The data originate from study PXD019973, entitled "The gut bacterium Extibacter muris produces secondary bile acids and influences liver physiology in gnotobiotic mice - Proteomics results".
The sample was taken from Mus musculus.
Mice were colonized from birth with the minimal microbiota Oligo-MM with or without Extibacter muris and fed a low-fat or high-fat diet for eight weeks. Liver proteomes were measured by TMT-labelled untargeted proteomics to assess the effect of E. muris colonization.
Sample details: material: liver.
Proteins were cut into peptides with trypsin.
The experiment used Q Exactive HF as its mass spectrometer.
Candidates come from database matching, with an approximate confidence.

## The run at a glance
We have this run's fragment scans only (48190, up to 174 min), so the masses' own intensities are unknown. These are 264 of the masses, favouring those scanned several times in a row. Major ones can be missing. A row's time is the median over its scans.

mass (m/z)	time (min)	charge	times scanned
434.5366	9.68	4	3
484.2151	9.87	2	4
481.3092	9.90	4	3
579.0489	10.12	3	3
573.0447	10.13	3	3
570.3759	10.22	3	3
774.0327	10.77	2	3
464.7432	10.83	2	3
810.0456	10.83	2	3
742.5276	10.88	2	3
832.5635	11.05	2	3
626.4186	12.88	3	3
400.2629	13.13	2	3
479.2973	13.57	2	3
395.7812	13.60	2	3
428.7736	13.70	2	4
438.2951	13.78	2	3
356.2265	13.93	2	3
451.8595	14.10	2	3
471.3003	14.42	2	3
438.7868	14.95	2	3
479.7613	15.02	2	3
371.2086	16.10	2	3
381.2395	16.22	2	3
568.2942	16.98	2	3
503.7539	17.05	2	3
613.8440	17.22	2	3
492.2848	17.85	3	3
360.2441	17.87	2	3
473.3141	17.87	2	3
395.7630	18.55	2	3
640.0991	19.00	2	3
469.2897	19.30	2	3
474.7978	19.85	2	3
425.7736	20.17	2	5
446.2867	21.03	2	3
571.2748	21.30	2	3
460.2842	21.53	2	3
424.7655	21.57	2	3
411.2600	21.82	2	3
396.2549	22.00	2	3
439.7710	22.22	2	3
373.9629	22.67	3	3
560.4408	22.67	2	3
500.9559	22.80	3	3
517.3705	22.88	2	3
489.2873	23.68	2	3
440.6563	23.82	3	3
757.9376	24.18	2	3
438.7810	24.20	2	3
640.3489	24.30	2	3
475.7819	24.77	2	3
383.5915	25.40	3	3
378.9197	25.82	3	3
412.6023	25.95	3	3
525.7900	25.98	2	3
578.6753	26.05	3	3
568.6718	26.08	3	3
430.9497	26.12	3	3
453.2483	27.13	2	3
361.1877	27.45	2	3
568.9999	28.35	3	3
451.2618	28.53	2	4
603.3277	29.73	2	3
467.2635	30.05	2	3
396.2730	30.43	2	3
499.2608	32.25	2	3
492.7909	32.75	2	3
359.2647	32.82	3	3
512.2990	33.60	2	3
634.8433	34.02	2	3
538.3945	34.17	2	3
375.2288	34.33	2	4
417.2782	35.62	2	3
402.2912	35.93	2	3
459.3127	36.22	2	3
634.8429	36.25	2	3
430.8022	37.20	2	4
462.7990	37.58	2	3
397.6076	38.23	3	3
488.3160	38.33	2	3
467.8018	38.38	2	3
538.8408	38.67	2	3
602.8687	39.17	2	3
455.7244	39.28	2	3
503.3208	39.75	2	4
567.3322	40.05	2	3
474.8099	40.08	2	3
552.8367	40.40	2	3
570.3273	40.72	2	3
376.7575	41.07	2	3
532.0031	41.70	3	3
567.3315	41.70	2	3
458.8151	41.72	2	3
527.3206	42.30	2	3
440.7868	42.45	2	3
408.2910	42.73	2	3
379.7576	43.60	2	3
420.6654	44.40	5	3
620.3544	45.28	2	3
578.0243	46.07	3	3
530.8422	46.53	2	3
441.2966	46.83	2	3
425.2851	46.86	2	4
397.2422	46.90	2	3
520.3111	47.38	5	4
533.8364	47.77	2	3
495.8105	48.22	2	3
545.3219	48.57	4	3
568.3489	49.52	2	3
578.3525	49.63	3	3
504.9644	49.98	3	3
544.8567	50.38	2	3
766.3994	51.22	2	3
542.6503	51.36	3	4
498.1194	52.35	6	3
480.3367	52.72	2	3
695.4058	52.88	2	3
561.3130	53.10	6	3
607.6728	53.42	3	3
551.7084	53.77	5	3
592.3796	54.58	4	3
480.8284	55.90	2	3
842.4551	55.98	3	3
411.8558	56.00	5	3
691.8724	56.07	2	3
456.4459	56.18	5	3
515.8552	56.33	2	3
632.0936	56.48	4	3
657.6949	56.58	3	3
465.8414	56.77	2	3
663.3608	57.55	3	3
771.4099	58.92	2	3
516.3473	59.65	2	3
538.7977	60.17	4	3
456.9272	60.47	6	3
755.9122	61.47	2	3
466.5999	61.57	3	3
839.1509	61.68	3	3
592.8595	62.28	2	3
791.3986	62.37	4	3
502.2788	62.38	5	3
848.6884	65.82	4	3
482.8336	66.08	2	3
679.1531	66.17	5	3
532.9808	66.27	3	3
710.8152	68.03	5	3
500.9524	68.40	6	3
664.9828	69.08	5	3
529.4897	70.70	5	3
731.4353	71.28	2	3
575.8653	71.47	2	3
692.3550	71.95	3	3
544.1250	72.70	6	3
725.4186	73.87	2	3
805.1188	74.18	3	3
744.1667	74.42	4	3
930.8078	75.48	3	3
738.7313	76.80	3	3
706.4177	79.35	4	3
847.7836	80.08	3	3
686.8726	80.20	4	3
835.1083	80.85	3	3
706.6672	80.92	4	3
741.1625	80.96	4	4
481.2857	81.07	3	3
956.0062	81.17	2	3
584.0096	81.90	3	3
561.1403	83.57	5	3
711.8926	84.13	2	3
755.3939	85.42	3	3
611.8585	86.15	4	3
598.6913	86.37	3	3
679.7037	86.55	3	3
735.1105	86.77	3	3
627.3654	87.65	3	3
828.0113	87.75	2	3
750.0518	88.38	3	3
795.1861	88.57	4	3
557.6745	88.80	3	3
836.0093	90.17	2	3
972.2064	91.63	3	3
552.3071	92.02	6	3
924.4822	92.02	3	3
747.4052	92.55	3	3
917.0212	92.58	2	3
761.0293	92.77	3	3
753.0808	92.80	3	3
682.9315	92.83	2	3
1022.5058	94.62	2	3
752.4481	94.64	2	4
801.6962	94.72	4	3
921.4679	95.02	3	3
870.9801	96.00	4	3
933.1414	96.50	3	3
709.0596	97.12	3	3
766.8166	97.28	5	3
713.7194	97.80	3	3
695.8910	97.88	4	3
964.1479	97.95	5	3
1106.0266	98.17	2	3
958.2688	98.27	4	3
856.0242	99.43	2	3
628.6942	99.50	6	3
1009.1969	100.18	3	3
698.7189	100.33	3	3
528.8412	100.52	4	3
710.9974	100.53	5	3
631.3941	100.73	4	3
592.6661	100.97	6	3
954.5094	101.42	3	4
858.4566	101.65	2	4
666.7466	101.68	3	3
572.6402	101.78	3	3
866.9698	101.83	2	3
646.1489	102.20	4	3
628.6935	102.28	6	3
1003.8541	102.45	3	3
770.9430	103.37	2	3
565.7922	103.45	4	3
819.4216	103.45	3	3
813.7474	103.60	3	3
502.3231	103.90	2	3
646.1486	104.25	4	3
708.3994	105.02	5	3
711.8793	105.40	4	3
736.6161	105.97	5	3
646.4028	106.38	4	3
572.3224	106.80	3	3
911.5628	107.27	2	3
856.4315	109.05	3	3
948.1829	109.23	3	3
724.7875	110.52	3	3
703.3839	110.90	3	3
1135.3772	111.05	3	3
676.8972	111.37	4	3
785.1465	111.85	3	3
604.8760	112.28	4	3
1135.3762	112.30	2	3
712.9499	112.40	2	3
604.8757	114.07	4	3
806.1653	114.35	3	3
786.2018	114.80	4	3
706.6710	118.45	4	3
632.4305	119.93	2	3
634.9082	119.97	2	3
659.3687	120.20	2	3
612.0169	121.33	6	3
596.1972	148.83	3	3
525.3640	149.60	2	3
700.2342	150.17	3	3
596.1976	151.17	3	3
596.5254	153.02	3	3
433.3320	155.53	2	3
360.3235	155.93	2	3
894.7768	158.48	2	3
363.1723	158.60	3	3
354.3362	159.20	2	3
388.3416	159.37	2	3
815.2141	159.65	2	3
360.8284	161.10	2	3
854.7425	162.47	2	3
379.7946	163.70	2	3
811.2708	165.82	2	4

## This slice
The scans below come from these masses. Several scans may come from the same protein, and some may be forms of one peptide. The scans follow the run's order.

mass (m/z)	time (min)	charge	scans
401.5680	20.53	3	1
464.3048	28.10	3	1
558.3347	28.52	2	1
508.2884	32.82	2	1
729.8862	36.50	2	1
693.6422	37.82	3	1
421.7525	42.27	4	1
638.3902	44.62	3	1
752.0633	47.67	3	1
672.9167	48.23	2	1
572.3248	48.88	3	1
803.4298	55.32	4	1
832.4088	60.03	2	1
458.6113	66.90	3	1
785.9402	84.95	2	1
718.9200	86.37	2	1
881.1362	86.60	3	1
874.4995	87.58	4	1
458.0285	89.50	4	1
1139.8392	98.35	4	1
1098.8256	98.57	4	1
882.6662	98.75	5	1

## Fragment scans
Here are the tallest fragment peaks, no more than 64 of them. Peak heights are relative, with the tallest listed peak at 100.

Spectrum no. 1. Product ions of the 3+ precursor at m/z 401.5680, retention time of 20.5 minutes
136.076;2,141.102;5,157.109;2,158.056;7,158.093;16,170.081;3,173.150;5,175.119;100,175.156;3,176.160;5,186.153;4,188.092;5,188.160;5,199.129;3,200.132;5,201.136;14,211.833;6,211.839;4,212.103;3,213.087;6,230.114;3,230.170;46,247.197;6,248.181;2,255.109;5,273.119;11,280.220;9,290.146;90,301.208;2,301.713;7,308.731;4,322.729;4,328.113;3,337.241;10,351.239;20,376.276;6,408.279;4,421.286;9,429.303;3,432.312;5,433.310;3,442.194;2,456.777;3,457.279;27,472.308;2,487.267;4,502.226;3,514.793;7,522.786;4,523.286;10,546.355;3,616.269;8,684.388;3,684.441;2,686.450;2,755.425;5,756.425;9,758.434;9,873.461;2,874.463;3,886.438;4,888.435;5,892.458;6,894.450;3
Likeliest peptide: (+229.16)-K(+229.16)GGPDDR
Probability correct: 99%
From: Eukaryotic translation initiation factor 4H (Eif4h, Q9WUK2)
Peak assignments: 175.119: y1, 290.146: y2, 230.170: tag ion, 457.279: b5 2+, 351.239: b3 2+, 158.093: y1-NH3, 273.119: y2-NH3, 616.269: y6, 514.793: b6 2+, 213.087: internal PD, 322.729: b2 2+, 212.103: internal GGP, 502.226: y4, 328.113: internal PDD, 684.441: b3-NH3, 157.109: y1-H2O

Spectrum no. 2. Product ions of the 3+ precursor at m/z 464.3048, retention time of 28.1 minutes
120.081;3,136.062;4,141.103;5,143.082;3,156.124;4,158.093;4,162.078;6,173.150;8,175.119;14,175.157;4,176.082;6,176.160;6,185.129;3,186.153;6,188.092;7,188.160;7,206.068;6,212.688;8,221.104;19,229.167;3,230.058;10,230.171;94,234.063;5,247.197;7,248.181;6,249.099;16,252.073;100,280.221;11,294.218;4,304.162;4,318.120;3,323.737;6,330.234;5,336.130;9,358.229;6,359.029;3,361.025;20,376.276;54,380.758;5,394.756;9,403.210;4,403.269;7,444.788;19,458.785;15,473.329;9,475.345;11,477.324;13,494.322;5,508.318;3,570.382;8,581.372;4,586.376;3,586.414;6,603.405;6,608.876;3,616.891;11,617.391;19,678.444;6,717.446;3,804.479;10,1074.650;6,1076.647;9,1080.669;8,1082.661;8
Likeliest peptide: (+229.16)-SK(+229.16)NVGAK(+229.16)
Probability correct: 60%
From: Leucine-rich repeat-containing protein 37A2 (Lrrc37, Q3V3Y5), if the peptide is right
Peak assignments: 230.171: tag ion, 376.276: y1, 394.756: b3 2+, 603.405: y4, 717.446: y5, 586.376: y4-NH3, 508.318: b6 2+

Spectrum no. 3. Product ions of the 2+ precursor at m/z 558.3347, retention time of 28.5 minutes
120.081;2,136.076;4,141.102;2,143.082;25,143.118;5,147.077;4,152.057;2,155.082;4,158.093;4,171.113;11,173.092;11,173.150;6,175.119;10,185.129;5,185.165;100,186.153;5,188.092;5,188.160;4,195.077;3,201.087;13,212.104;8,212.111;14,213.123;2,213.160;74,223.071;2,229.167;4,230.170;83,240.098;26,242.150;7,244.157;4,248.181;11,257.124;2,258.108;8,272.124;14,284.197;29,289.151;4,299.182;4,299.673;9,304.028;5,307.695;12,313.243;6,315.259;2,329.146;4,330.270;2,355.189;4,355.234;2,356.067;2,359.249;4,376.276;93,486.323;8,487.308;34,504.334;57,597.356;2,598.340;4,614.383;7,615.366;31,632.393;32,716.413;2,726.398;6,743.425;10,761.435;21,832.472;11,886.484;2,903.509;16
Likeliest peptide: LVAAEQQK(+229.16)
Probability correct: 99%
From: Mitochondrial import inner membrane translocase subunit Tim8 B (Timm8b, P62077)
Peak assignments: 185.165: a2, 376.276: y1, 230.170: tag ion, 213.160: b2, 504.334: y2, 487.308: y2-NH3, 632.393: y3, 615.366: y3-NH3, 284.197: b3, 240.098: internal EQ-H2O, 143.082: internal AA, 761.435: y4, 903.509: y6, 272.124: internal AAE, 201.087: internal AE, 832.472: y5, 173.092: internal AE-CO, 171.113: internal VA, 743.425: y4-H2O, 486.323: y2-H2O, 258.108: internal EQ, 614.383: y3-H2O, 242.150: internal VAA, 143.118: internal VA-CO, 329.146: internal AEQ, 359.249: y1-NH3, 257.124: internal QQ, 355.234: b4, 886.484: y6-NH3

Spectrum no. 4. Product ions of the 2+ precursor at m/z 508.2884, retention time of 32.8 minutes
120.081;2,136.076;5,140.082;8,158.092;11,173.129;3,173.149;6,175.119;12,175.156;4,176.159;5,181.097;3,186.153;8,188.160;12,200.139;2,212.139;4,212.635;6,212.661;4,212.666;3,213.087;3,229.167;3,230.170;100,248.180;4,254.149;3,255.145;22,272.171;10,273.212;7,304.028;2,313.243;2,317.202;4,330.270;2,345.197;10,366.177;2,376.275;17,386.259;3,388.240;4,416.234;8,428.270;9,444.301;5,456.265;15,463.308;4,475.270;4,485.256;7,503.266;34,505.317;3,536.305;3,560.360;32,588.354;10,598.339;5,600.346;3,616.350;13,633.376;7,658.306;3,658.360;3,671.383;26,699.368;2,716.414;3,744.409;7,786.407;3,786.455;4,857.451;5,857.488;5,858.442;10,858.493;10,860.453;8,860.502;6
Likeliest peptide: (+229.16)-DASLQPR
Probability correct: 99%
From: E3 ubiquitin-protein ligase RNF114 (Rnf114, Q9ET26)
Peak assignments: 230.170: tag ion, 503.266: b3, 671.383: y6, 255.145: y2-NH3, 616.350: b4, 175.119: y1, 158.092: y1-NH3, 272.171: y2, 345.197: b1, 588.354: a4, 416.234: b2, 485.256: b3-H2O, 744.409: b5, 598.339: b4-H2O, 317.202: a1, 388.240: a2, 475.270: a3, 716.414: a5, 600.346: y5

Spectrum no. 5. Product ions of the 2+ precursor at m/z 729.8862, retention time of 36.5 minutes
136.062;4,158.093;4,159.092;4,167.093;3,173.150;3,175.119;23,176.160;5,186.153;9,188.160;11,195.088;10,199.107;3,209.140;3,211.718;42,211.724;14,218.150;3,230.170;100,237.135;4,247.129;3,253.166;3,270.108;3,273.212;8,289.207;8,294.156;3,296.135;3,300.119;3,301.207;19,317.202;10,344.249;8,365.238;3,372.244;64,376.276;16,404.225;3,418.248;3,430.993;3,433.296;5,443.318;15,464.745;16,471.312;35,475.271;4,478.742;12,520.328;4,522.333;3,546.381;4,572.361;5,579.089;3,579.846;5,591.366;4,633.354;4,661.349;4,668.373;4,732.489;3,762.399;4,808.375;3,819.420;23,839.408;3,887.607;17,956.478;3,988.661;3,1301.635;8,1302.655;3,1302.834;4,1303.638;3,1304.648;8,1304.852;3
Likeliest peptide: (+229.16)-STGWTGHVAGTR
Probability correct: 99%
From: Nicotinate-nucleotide pyrophosphorylase [carboxylating] (Qprt, Q91X91)
Peak assignments: 230.170: tag ion, 175.119: y1, 819.420: b6, 478.742: b7 2+, 317.202: b1, 289.207: a1, 475.271: b3, 158.093: y1-NH3, 661.349: b4, 633.354: a4, 159.092: imm W, 762.399: b5, 404.225: y4, 956.478: b7, 418.248: b2

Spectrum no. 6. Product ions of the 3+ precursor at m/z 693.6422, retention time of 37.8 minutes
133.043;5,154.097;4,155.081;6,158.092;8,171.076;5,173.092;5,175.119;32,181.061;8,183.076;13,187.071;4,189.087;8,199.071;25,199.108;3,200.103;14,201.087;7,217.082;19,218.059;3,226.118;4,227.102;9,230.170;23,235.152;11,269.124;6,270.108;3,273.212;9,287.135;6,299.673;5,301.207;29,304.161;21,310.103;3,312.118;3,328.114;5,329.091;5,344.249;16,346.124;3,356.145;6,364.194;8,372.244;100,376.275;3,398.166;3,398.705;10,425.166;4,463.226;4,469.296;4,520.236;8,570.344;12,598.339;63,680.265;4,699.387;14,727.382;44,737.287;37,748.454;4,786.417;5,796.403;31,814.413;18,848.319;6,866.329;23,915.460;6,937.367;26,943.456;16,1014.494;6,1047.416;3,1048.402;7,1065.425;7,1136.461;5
Likeliest peptide: (+229.16)-AAPEESEAQAEGC(+57.02)SEER
Probability correct: 99%
From: H/ACA ribonucleoprotein complex subunit 2 (Nhp2, Q9CRB2)
Peak assignments: 372.244: b2, 598.339: b4, 727.382: b5, 737.287: y6, 175.119: y1, 796.403: b6-H2O, 301.207: b1, 937.367: y8, 199.071: internal ES-H2O, 230.170: tag ion, 866.329: y7, 304.161: y2, 217.082: internal ES, 814.413: b6, 943.456: b7, 344.249: a2, 699.387: a5, 200.103: internal AQ, 183.076: internal EA-H2O, 570.344: a4, 273.212: a1, 227.102: internal PE, 158.092: y1-NH3, 520.236: y4, 189.087: internal ES-CO, 1065.425: y9, 201.087: internal EA, 1048.402: y9-NH3, 848.319: y7-H2O, 915.460: a7, 287.135: y2-NH3, 356.145: internal PEE, 1014.494: b8, 328.114: internal EES-H2O, 173.092: internal EA-CO, 133.043: imm C(cam), 786.417: a6, 1136.461: y10, 680.265: y5, 187.071: internal EG, 469.296: b3, 218.059: internal GC(+57.02), 1047.416: y9-H2O, 346.124: internal EES, 199.108: internal PE-CO

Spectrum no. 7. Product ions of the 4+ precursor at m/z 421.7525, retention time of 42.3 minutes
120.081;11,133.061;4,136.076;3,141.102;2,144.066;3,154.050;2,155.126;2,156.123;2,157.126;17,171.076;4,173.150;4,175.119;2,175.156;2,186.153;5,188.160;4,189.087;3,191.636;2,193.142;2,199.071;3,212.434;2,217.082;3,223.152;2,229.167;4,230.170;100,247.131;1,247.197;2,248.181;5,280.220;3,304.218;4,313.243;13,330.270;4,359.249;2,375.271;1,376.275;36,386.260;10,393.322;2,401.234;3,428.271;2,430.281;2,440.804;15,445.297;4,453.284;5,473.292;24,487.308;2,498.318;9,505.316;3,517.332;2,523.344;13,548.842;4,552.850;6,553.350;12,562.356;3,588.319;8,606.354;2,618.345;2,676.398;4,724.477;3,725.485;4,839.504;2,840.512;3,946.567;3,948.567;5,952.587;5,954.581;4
Likeliest peptide: DK(+229.16)DTDK(+229.16)FK(+229.16)
Probability correct: 99%
From: Eukaryotic translation initiation factor 4H (Eif4h, Q9WUK2)
Peak assignments: 230.170: tag ion, 376.275: y1, 473.292: b2, 440.804: y3 2+, 523.344: y2, 120.081: imm F, 498.318: y4 2+, 588.319: b3, 445.297: a2, 548.842: y5 2+, 606.354: y6 2+, 359.249: y1-NH3

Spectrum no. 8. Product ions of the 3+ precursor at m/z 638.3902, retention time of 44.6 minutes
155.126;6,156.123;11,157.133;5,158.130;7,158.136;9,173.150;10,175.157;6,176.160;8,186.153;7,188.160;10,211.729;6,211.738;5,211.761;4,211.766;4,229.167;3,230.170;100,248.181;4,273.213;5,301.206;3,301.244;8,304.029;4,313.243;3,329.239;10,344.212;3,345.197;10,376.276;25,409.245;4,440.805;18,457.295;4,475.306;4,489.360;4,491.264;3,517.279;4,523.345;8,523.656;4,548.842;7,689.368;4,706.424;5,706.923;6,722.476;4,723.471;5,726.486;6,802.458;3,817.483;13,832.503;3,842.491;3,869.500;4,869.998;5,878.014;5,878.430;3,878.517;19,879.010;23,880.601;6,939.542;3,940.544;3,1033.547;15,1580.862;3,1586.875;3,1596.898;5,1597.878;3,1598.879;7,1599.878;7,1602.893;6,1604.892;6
Against scan 7, the neutral mass is about 229.17 Da heavier. The peaks in common include that scan's y1, y2, y3 2+ and y5 2+. Shifted by that mass: scan 7's b3 to 817.483.
Likeliest peptide: (+229.16)-DK(+229.16)DTDK(+229.16)FK(+229.16)
Probability correct: 99%
From: Eukaryotic translation initiation factor 4H (Eif4h, Q9WUK2)
Peak assignments: 230.170: tag ion, 376.276: y1, 440.805: y3 2+, 817.483: b3, 345.197: b1, 523.345: y2, 548.842: y5 2+, 880.601: y3, 517.279: b5 2+, 689.368: internal K(+229.16)DTD, 409.245: b3 2+, 523.656: y7 3+

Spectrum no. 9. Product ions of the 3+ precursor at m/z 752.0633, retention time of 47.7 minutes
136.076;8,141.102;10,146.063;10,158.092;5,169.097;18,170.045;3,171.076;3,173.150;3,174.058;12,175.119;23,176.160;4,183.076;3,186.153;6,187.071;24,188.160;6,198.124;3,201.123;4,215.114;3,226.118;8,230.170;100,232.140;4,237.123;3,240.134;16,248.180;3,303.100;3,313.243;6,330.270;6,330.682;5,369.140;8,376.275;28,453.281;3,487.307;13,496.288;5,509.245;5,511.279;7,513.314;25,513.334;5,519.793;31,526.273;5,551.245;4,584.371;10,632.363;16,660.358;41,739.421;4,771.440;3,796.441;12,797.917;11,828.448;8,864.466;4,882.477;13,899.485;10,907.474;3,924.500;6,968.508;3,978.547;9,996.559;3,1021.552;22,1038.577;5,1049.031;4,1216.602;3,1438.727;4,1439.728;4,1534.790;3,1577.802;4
Likeliest peptide: (+42.01)-MEK(+229.16)PAASTEPQGSRPALGR
Probability correct: 99%
From: START domain-containing protein 10 (Stard10, Q9JMD3)
Peak assignments: 230.170: tag ion, 660.358: b3, 519.793: y10 2+, 513.314: y5, 175.119: y1, 1021.552: y10-NH3, 169.097: internal PA, 240.134: internal PAA, 632.363: a3, 487.307: internal EK(+229.16), 174.058: b1, 796.441: y8-NH3, 797.917: y16 2+, 146.063: a1, 899.485: b6, 141.102: internal PA-CO, 828.448: b5, 226.118: internal PQ, 511.279: y10-NH3 2+, 924.500: y9-NH3, 496.288: y5-NH3, 526.273: internal PQGSR, 1038.577: y10, 330.682: b3 2+, 158.092: y1-NH3, 232.140: y2, 1577.802: y16-NH3, 739.421: y7-NH3, 968.508: b7-H2O, 1216.602: b9, 303.100: b2, 215.114: y2-NH3, 198.124: internal PQ-CO

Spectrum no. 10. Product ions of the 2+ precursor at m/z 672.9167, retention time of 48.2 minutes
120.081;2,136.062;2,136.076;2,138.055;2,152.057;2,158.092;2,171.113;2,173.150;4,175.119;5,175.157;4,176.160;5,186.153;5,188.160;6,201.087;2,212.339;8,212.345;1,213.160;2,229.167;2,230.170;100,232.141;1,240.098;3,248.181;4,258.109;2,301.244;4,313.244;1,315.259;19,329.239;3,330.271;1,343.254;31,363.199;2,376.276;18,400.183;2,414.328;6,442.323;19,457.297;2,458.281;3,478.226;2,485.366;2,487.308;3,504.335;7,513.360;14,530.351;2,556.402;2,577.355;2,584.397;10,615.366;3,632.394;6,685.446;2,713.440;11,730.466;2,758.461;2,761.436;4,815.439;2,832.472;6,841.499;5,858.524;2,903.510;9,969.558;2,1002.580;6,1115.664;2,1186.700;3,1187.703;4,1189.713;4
Compared with scan 3, this peptide measures about 229.16 Da heavier. Shared peaks include that scan's y1, y2, y3, y4, y5 and y6. Shifted by that mass: that scan's b2 to 442.323, b3 to 513.360, b4 to 584.397.
Likeliest peptide: (+229.16)-LVAAEQQK(+229.16)
Probability correct: 99%
From: Mitochondrial import inner membrane translocase subunit Tim8 B (Timm8b, P62077)
Peak assignments: 230.170: tag ion, 343.254: b1, 442.323: b2, 315.259: a1, 376.276: y1, 513.360: b3, 713.440: b5, 584.397: b4, 903.510: y6, 504.335: y2, 632.394: y3, 832.472: y5, 1002.580: y7, 414.328: a2, 841.499: b6, 761.436: y4, 615.366: y3-NH3, 487.308: y2-NH3, 240.098: internal EQ-H2O, 201.087: internal AE, 969.558: b7, 685.446: a5, 815.439: y5-NH3, 400.183: internal AAEQ, 258.109: internal EQ, 485.366: a3, 556.402: a4, 171.113: internal VA

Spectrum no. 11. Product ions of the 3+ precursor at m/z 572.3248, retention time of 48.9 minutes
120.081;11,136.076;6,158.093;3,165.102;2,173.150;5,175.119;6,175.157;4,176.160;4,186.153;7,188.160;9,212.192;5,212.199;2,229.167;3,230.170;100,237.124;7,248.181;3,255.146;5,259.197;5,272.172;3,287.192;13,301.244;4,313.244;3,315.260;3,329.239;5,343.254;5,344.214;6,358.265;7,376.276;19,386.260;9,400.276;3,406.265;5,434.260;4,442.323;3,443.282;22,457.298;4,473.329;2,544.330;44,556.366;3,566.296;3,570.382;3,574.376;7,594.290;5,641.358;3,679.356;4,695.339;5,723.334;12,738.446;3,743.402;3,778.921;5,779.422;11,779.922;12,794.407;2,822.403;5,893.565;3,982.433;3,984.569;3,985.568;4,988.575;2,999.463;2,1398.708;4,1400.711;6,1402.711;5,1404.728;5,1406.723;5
Likeliest peptide: (+229.16)-GFC(+57.02)EVC(+57.02)K(+229.16)K(+229.16)
Probability correct: 99%
From: Prosaposin (Psap, Q61207)
Peak assignments: 230.170: tag ion, 376.276: y1, 287.192: b1, 723.334: b4, 120.081: imm F, 358.265: y1-H2O, 822.403: b5, 406.265: a2, 695.339: a4, 259.197: a1, 594.290: b3, 434.260: b2, 566.296: a3, 641.358: y6 2+, 893.565: y3, 982.433: b6, 794.407: a5

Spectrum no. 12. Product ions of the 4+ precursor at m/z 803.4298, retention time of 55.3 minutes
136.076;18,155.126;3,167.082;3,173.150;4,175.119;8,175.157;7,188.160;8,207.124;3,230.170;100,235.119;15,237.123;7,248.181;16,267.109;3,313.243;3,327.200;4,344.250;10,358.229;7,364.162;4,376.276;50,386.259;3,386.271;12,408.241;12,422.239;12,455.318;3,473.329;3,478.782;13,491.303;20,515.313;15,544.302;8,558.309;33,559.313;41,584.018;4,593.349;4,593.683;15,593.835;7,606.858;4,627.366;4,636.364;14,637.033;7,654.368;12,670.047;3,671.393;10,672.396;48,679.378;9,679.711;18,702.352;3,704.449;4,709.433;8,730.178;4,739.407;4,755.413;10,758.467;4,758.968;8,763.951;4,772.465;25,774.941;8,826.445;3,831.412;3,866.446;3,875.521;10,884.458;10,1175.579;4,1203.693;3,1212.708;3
Likeliest peptide: (+229.16)-RPTC(+57.02)VIMVK(+229.16)PHEEYQETYDK(+229.16)
Probability correct: 99%
From: H/ACA ribonucleoprotein complex subunit 2 (Nhp2, Q9CRB2)
Peak assignments: 230.170: tag ion, 376.276: y1, 772.465: b9 2+, 491.303: y2, 136.076: imm Y, 679.711: b13 3+ M+1, 515.313: b9 3+, 636.364: b12 3+, 478.782: b6 2+, 654.368: y3, 422.239: b5 2+, 386.271: b1, 755.413: y4, 884.458: y5, 679.378: b13 3+, 544.302: b7 2+, 593.835: b8 2+, 364.162: internal PHE, 763.951: b9-NH3 2+, 1175.579: y7, 593.349: b11 3+, 826.445: b5-NH3, 866.446: y5-H2O

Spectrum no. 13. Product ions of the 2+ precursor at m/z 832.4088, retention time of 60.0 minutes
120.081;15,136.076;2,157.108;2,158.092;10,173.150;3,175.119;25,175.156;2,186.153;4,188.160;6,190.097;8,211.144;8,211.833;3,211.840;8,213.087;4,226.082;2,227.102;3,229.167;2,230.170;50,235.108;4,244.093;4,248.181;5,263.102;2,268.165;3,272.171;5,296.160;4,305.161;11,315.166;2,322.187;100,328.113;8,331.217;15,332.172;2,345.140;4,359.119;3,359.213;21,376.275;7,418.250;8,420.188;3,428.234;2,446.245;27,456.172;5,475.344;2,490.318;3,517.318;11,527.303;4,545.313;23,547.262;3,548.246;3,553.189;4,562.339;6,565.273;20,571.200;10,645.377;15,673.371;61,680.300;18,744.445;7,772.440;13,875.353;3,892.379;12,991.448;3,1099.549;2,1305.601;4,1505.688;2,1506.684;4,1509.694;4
Likeliest peptide: (+229.16)-ESVQVPDDQDFR
Probability correct: 99%
From: START domain-containing protein 10 (Stard10, Q9JMD3)
Peak assignments: 322.187: y2, 673.371: b4, 230.170: tag ion, 446.245: b2, 175.119: y1, 545.313: b3, 359.213: b1, 565.273: y4, 680.300: y5, 645.377: a4, 120.081: imm F, 331.217: a1, 772.440: b5, 892.379: y7, 517.318: a3, 305.161: y2-NH3, 571.200: internal PDDQD, 158.092: y1-NH3, 418.250: a2, 328.113: internal PDD, 744.445: a5, 456.172: internal PDDQ, 1305.601: y11, 213.087: internal PD, 235.108: internal DF-CO, 244.093: internal DQ, 527.303: b3-H2O, 991.448: y8, 548.246: y4-NH3, 420.188: y3-NH3, 547.262: y4-H2O, 875.353: y7-NH3, 359.119: internal DDQ, 157.108: y1-H2O, 315.166: internal SVQ, 1099.549: b8, 428.234: b2-H2O, 263.102: internal DF

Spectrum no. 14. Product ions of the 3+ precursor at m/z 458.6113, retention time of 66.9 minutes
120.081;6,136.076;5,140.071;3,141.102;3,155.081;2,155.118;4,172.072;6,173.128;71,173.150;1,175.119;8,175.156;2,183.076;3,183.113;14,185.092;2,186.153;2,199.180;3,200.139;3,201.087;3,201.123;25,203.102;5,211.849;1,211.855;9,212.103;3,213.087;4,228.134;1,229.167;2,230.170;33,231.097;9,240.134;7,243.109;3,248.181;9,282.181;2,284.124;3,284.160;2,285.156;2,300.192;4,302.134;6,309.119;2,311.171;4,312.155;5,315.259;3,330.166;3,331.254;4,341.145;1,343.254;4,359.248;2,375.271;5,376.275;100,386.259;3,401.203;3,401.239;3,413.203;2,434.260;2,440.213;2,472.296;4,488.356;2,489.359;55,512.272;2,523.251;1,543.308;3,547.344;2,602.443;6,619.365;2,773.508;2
Likeliest peptide: TVVTEAGNLLK(+229.16)
Probability correct: 99%
From: Prosaposin (Psap, Q61207)
Peak assignments: 376.275: y1, 173.128: a2, 489.359: y2, 230.170: tag ion, 201.123: b2, 183.113: b2-H2O, 231.097: internal TE, 172.072: internal GN, 602.443: y3, 302.134: internal TEA, 203.102: internal TE-CO, 312.155: internal VTE-H2O, 213.087: internal TE-H2O, 300.192: b3, 243.109: internal AGN, 200.139: internal NL-CO, 284.124: internal TEA-H2O, 201.087: internal EA, 401.203: internal VTEA, 183.076: internal EA-H2O, 330.166: internal VTE, 401.239: b4, 512.272: b5-H2O, 773.508: y5, 359.248: y1-NH3, 282.181: b3-H2O, 285.156: internal GNL, 228.134: internal NL

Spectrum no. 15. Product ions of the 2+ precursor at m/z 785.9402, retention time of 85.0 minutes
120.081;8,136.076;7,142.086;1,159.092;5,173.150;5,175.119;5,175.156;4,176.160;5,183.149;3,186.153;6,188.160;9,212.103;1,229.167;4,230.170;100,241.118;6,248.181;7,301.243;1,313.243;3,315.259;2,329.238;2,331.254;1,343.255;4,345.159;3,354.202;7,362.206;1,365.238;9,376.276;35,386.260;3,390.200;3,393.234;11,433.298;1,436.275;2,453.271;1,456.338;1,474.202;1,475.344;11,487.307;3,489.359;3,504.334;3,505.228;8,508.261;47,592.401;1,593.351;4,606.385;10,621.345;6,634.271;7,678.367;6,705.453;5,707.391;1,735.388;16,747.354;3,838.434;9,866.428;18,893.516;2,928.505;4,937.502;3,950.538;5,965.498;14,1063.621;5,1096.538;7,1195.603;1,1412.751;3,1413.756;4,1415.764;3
Likeliest peptide: (+229.16)-YDLGGMVMVK(+229.16)
Probability correct: 99%
From: Nicotinate-nucleotide pyrophosphorylase [carboxylating] (Qprt, Q91X91)
Peak assignments: 230.170: tag ion, 508.261: b2, 376.276: y1, 866.428: b6, 735.388: b5, 965.498: b7, 475.344: y2, 393.234: b1, 606.385: y3, 365.238: a1, 838.434: a6, 1096.538: b8, 136.076: imm Y, 621.345: b3, 678.367: b4, 950.538: y7, 1063.621: y8, 705.453: y4, 593.351: a3, 345.159: internal GGMV, 937.502: a7, 893.516: y6, 1195.603: b9, 707.391: a5

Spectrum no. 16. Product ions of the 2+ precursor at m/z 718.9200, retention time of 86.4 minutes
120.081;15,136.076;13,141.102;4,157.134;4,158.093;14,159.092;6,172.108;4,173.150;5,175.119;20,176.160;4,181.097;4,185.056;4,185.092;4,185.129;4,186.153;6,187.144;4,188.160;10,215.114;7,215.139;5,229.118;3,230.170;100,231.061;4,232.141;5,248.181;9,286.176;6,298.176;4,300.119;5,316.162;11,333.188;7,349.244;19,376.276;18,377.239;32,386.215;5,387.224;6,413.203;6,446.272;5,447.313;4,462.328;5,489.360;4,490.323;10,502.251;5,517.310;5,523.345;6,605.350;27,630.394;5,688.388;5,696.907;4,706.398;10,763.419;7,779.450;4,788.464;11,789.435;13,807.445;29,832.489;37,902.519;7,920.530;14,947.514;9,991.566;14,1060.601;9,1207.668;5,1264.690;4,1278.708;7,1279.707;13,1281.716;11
Likeliest peptide: (+229.16)-FIDTTLAITGR
Probability correct: 99%
From: Mitochondrial import inner membrane translocase subunit Tim8 B (Timm8b, P62077)
Peak assignments: 230.170: tag ion, 832.489: y8, 377.239: b1, 807.445: b5, 605.350: b3, 175.119: y1, 349.244: a1, 120.081: imm F, 158.093: y1-NH3, 991.566: b7, 920.530: b6, 789.435: b5-H2O, 316.162: y3-NH3, 490.323: b2, 706.398: b4, 1060.601: y10, 947.514: y9, 333.188: y3, 215.114: y2-NH3, 902.519: b6-H2O, 387.224: internal TTLA, 286.176: internal TLA, 630.394: y6, 517.310: y5, 688.388: b4-H2O, 446.272: y4, 232.141: y2, 462.328: a2, 215.139: internal TL, 185.129: internal LA, 157.134: internal LA-CO, 779.450: a5, 187.144: internal TL-CO, 229.118: internal ID

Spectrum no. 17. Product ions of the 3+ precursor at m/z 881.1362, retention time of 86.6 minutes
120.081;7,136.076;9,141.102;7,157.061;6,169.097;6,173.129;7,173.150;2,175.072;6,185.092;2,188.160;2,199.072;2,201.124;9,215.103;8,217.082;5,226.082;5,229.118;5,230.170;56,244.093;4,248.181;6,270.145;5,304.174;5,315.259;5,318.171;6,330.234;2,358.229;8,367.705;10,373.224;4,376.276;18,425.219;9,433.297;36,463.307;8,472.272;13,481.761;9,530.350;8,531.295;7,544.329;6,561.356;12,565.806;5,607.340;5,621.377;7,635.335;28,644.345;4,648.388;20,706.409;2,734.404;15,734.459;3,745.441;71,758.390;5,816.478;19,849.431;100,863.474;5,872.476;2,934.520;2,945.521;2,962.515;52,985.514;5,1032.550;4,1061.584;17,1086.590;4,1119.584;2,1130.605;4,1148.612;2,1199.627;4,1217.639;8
Likeliest peptide: (+229.16)-QNYVDLVSSLSSSSEAPSQGK(+229.16)
Probability correct: 90%
From: Enoyl-CoA delta isomerase 2 (Eci2, Q9WUR2)
Peak assignments: 849.431: b5, 745.441: y5, 230.170: tag ion, 962.515: b6, 433.297: y2, 635.335: b3, 648.388: y4, 816.478: y6, 376.276: y1, 1061.584: b7, 734.404: b4, 472.272: b2, 561.356: y3, 136.076: imm Y, 201.124: internal SL, 215.103: internal VD, 358.229: b1, 1217.639: b9-H2O, 141.102: internal AP-CO, 173.129: internal SL-CO, 544.329: y3-NH3, 175.072: internal SS, 169.097: internal AP, 157.061: internal SS-H2O, 607.340: a3, 217.082: internal SE, 229.118: internal DL, 373.224: y5 2+, 1032.550: y8, 1130.605: b8-H2O, 1148.612: b8, 934.520: a6, 199.072: internal SE-H2O, 330.234: a1, 1119.584: y9, 185.092: internal PS, 945.521: y7, 706.409: a4

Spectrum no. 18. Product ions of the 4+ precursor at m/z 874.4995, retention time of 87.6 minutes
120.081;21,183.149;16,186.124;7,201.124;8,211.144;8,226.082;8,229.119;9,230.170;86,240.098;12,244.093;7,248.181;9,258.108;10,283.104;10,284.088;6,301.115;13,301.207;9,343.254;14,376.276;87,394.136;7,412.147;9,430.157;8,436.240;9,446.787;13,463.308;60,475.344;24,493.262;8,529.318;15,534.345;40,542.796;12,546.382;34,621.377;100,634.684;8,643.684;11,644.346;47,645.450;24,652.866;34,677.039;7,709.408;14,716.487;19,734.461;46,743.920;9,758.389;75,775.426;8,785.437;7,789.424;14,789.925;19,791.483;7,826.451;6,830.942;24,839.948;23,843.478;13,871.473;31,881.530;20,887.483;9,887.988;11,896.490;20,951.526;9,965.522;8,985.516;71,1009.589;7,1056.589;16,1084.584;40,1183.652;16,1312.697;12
Likeliest peptide: (+229.16)-ASFK(+229.16)PAEDLC(+57.02)TLHVAPILDNQAVAVK(+229.16)
Probability correct: 99%
From: Podocalyxin (Podxl, Q9R0M4)
Peak assignments: 376.276: y1, 230.170: tag ion, 652.866: b8 2+, 546.382: y3, 475.344: y2, 830.942: b11-H2O 2+, 645.450: y4, 839.948: b11 2+, 120.081: imm F, 896.490: b12 2+, 789.925: b10 2+ M+1, 716.487: y5, 1056.589: y8-NH3, 709.408: b9 2+, 789.424: b10 2+, 446.787: b4 2+, 887.988: b12-H2O 2+ M+1, 643.684: b13 3+, 887.483: b12-H2O 2+, 301.207: b1
Probable co-eluting peptide: (+229.16)-LGEDNINVVEGNEQFISASK(+229.16), 3+, precursor 874.46. Ions: 463.308: y2, 529.318: b3, 534.345: y3, 621.377: y4, 644.346: b4, 734.461: y5, 758.389: b5, 871.473: b6, 881.530: y6, 985.516: b7, 1009.589: y7, 1084.584: b8, 1183.652: b9, 1312.697: b10

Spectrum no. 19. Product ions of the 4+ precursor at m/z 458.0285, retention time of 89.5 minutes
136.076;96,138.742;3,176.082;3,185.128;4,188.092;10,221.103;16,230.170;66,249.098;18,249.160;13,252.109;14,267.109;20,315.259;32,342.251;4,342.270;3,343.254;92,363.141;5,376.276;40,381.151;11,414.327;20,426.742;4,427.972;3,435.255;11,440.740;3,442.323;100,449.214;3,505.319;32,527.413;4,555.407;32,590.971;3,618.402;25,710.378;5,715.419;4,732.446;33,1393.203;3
Likeliest peptide: (+229.16)-LVLYLEHNLEK(+229.16)
Probability correct: 99%
From: Prosaposin (Psap, Q61207)
Peak assignments: 442.323: b2, 136.076: imm Y, 343.254: b1, 230.170: tag ion, 376.276: y1, 732.446: y4, 505.319: y2, 555.407: b3, 315.259: a1, 618.402: y3, 414.327: a2, 267.109: internal EH, 249.098: internal EH-H2O, 252.109: internal HN, 435.255: y5 2+, 381.151: internal EHN, 363.141: internal EHN-H2O, 527.413: a3, 426.742: y5-NH3 2+, 715.419: y4-NH3

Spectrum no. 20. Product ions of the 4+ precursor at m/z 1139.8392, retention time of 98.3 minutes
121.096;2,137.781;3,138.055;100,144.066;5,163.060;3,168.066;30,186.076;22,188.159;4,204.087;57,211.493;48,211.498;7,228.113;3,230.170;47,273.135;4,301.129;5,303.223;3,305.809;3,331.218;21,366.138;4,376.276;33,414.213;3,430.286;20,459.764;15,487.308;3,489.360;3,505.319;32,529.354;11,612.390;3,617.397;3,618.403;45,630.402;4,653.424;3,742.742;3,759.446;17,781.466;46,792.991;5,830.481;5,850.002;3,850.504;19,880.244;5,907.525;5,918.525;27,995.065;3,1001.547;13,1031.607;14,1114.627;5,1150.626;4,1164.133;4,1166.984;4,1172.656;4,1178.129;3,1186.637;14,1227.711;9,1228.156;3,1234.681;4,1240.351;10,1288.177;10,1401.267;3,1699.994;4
Likeliest peptide: (+229.16)-TVVTEAGNLLK(+229.16)DNATQEEILHYLEK(+229.16) plus an N-glycan near 1038 Da; its composition is open, taking the precursor as the M+2 isotope peak
Probability correct: 90%
From: Prosaposin (Psap, Q61207)
Peak assignments: 138.055: ox HexNAc fragment, 204.087: ox HexNAc, 230.170: tag ion, 781.466: y4, 618.403: y3, 376.276: y1, 505.319: y2, 168.066: ox HexNAc-2H2O, 918.525: y5, 186.076: ox HexNAc-H2O, 331.218: b1, 430.286: b2, 850.504: b12 2+, 759.446: b5, 459.764: y5 2+, 1186.637: b18 2+, 1031.607: y6, 1001.547: b8, 529.354: b3, 1240.351: Y1 3+, 1227.711: b10, 144.066: ox HexNAc fragment, 301.129: internal HY, 830.481: b6, 1114.627: b9, 907.525: b13 2+, 792.991: b11 2+, 1172.656: Y0 3+, 366.138: ox HexHexNAc, 1699.994: b12, 273.135: internal HY-CO, 630.402: b4, 303.223: a1, 1178.129: b18-NH3 2+, 487.308: y2-H2O, 414.213: internal LHY, 612.390: b4-H2O

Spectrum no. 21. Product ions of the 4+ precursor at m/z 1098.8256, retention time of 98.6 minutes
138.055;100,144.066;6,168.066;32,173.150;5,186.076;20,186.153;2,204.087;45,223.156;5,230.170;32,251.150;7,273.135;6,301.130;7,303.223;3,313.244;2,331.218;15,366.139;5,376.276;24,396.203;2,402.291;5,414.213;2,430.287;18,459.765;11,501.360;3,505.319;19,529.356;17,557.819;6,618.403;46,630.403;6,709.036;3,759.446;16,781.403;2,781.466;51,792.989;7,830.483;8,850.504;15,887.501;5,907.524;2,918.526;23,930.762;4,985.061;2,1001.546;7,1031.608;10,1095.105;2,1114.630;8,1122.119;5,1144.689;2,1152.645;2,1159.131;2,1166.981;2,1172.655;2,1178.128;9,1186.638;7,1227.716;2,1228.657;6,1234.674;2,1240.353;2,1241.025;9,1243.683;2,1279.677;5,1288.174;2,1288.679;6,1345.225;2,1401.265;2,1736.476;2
Likeliest peptide: (+229.16)-TVVTEAGNLLK(+229.16)DNATQEEILHYLEK(+229.16) plus an N-glycan near 876 Da; its composition is open
Probability correct: 90%
From: Prosaposin (Psap, Q61207)
Peak assignments: 138.055: ox HexNAc fragment, 781.466: y4, 618.403: y3, 204.087: ox HexNAc, 230.170: tag ion, 168.066: ox HexNAc-2H2O, 376.276: y1, 918.526: y5, 186.076: ox HexNAc-H2O, 505.319: y2, 430.287: b2, 529.356: b3, 759.446: b5, 331.218: b1, 850.504: b12 2+, 459.765: y5 2+, 1031.608: y6, 1178.128: b18-NH3 2+, 830.483: b6, 1114.630: b9, 1186.638: b18 2+, 1001.546: b8, 792.989: b11 2+, 301.130: internal HY, 251.150: internal LH, 630.403: b4, 273.135: internal HY-CO, 144.066: ox HexNAc fragment, 402.291: a2, 887.501: b7, 366.139: ox HexHexNAc, 1122.119: b17 2+, 223.156: internal LH-CO, 303.223: a1, 501.360: a3, 1240.353: Y1 3+, 985.061: b15-NH3 2+, 1234.674: b19-NH3 2+, 1144.689: y7, 414.213: internal LHY, 1172.655: Y0 3+, 1227.716: b10, 907.524: b13 2+

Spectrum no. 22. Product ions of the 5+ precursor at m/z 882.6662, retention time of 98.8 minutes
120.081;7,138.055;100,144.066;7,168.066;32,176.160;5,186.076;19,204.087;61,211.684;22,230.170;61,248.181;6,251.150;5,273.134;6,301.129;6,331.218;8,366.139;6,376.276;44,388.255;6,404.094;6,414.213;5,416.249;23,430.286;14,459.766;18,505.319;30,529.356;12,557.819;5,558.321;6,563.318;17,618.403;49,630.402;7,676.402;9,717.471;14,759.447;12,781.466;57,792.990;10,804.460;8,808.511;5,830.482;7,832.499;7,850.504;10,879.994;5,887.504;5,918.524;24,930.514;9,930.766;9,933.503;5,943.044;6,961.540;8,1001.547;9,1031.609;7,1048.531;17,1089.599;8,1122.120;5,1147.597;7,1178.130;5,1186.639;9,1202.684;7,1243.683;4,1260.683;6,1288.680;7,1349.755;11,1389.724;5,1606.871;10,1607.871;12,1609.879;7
Likeliest peptide: unidentified

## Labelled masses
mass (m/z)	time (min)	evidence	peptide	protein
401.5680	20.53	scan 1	(+229.16)-K(+229.16)GGPDDR	Eif4h
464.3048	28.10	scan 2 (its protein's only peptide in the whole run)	(+229.16)-SK(+229.16)NVGAK(+229.16) (uncertain)	Lrrc37, if the peptide is right (rests on one peptide)
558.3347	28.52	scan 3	LVAAEQQK(+229.16)	Timm8b
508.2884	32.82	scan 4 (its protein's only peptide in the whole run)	(+229.16)-DASLQPR	Rnf114 (rests on one peptide)
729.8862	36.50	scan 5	(+229.16)-STGWTGHVAGTR	Qprt
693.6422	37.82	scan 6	(+229.16)-AAPEESEAQAEGC(+57.02)SEER	Nhp2
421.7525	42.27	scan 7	DK(+229.16)DTDK(+229.16)FK(+229.16)	Eif4h
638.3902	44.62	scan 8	(+229.16)-DK(+229.16)DTDK(+229.16)FK(+229.16)	Eif4h
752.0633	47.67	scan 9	(+42.01)-MEK(+229.16)PAASTEPQGSRPALGR	Stard10
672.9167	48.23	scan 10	(+229.16)-LVAAEQQK(+229.16)	Timm8b
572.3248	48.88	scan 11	(+229.16)-GFC(+57.02)EVC(+57.02)K(+229.16)K(+229.16)	Psap
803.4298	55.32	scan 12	(+229.16)-RPTC(+57.02)VIMVK(+229.16)PHEEYQETYDK(+229.16)	Nhp2
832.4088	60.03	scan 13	(+229.16)-ESVQVPDDQDFR	Stard10
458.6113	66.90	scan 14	TVVTEAGNLLK(+229.16)	Psap
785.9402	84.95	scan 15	(+229.16)-YDLGGMVMVK(+229.16)	Qprt
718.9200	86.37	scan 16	(+229.16)-FIDTTLAITGR	Timm8b
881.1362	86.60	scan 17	(+229.16)-QNYVDLVSSLSSSSEAPSQGK(+229.16)	Eci2
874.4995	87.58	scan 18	(+229.16)-ASFK(+229.16)PAEDLC(+57.02)TLHVAPILDNQAVAVK(+229.16)	Podxl
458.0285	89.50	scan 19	(+229.16)-LVLYLEHNLEK(+229.16)	Psap
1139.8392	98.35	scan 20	(+229.16)-TVVTEAGNLLK(+229.16)DNATQEEILHYLEK(+229.16) plus an N-glycan near 1038 Da; its composition is open, taking the precursor as the M+2 isotope peak	Psap
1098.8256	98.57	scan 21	(+229.16)-TVVTEAGNLLK(+229.16)DNATQEEILHYLEK(+229.16), glycosylated (about 876 Da of glycan, composition uncertain)	Psap
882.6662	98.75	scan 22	not assigned	-

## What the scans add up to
- Scans 1, 7 and 8: 2 peptides of Eukaryotic translation initiation factor 4H (Eif4h, Q9WUK2). These scans cover residues 75-82 and 130-136 of its 248 residues.
- Scans 3, 10 and 16: 2 peptides of Mitochondrial import inner membrane translocase subunit Tim8 B (Timm8b, P62077). These scans cover residues 15-22 and 63-73 of its 83 residues.
- Scans 5 and 15: 2 peptides of Nicotinate-nucleotide pyrophosphorylase [carboxylating] (Qprt, Q91X91). These scans cover residues 127-138 and 162-171 of its 299 residues.
- Scans 6 and 12: 2 peptides of H/ACA ribonucleoprotein complex subunit 2 (Nhp2, Q9CRB2). These scans cover residues 6-22 and 122-141 of its 153 residues.
- Scans 9 and 13: 2 peptides of START domain-containing protein 10 (Stard10, Q9JMD3). These scans cover residues 1-31 of its 291 residues.
- Scans 11, 14, 19, 20 and 21: 4 peptides of Prosaposin (Psap, Q61207). These scans cover residues 68-92 and 440-458 of its 557 residues.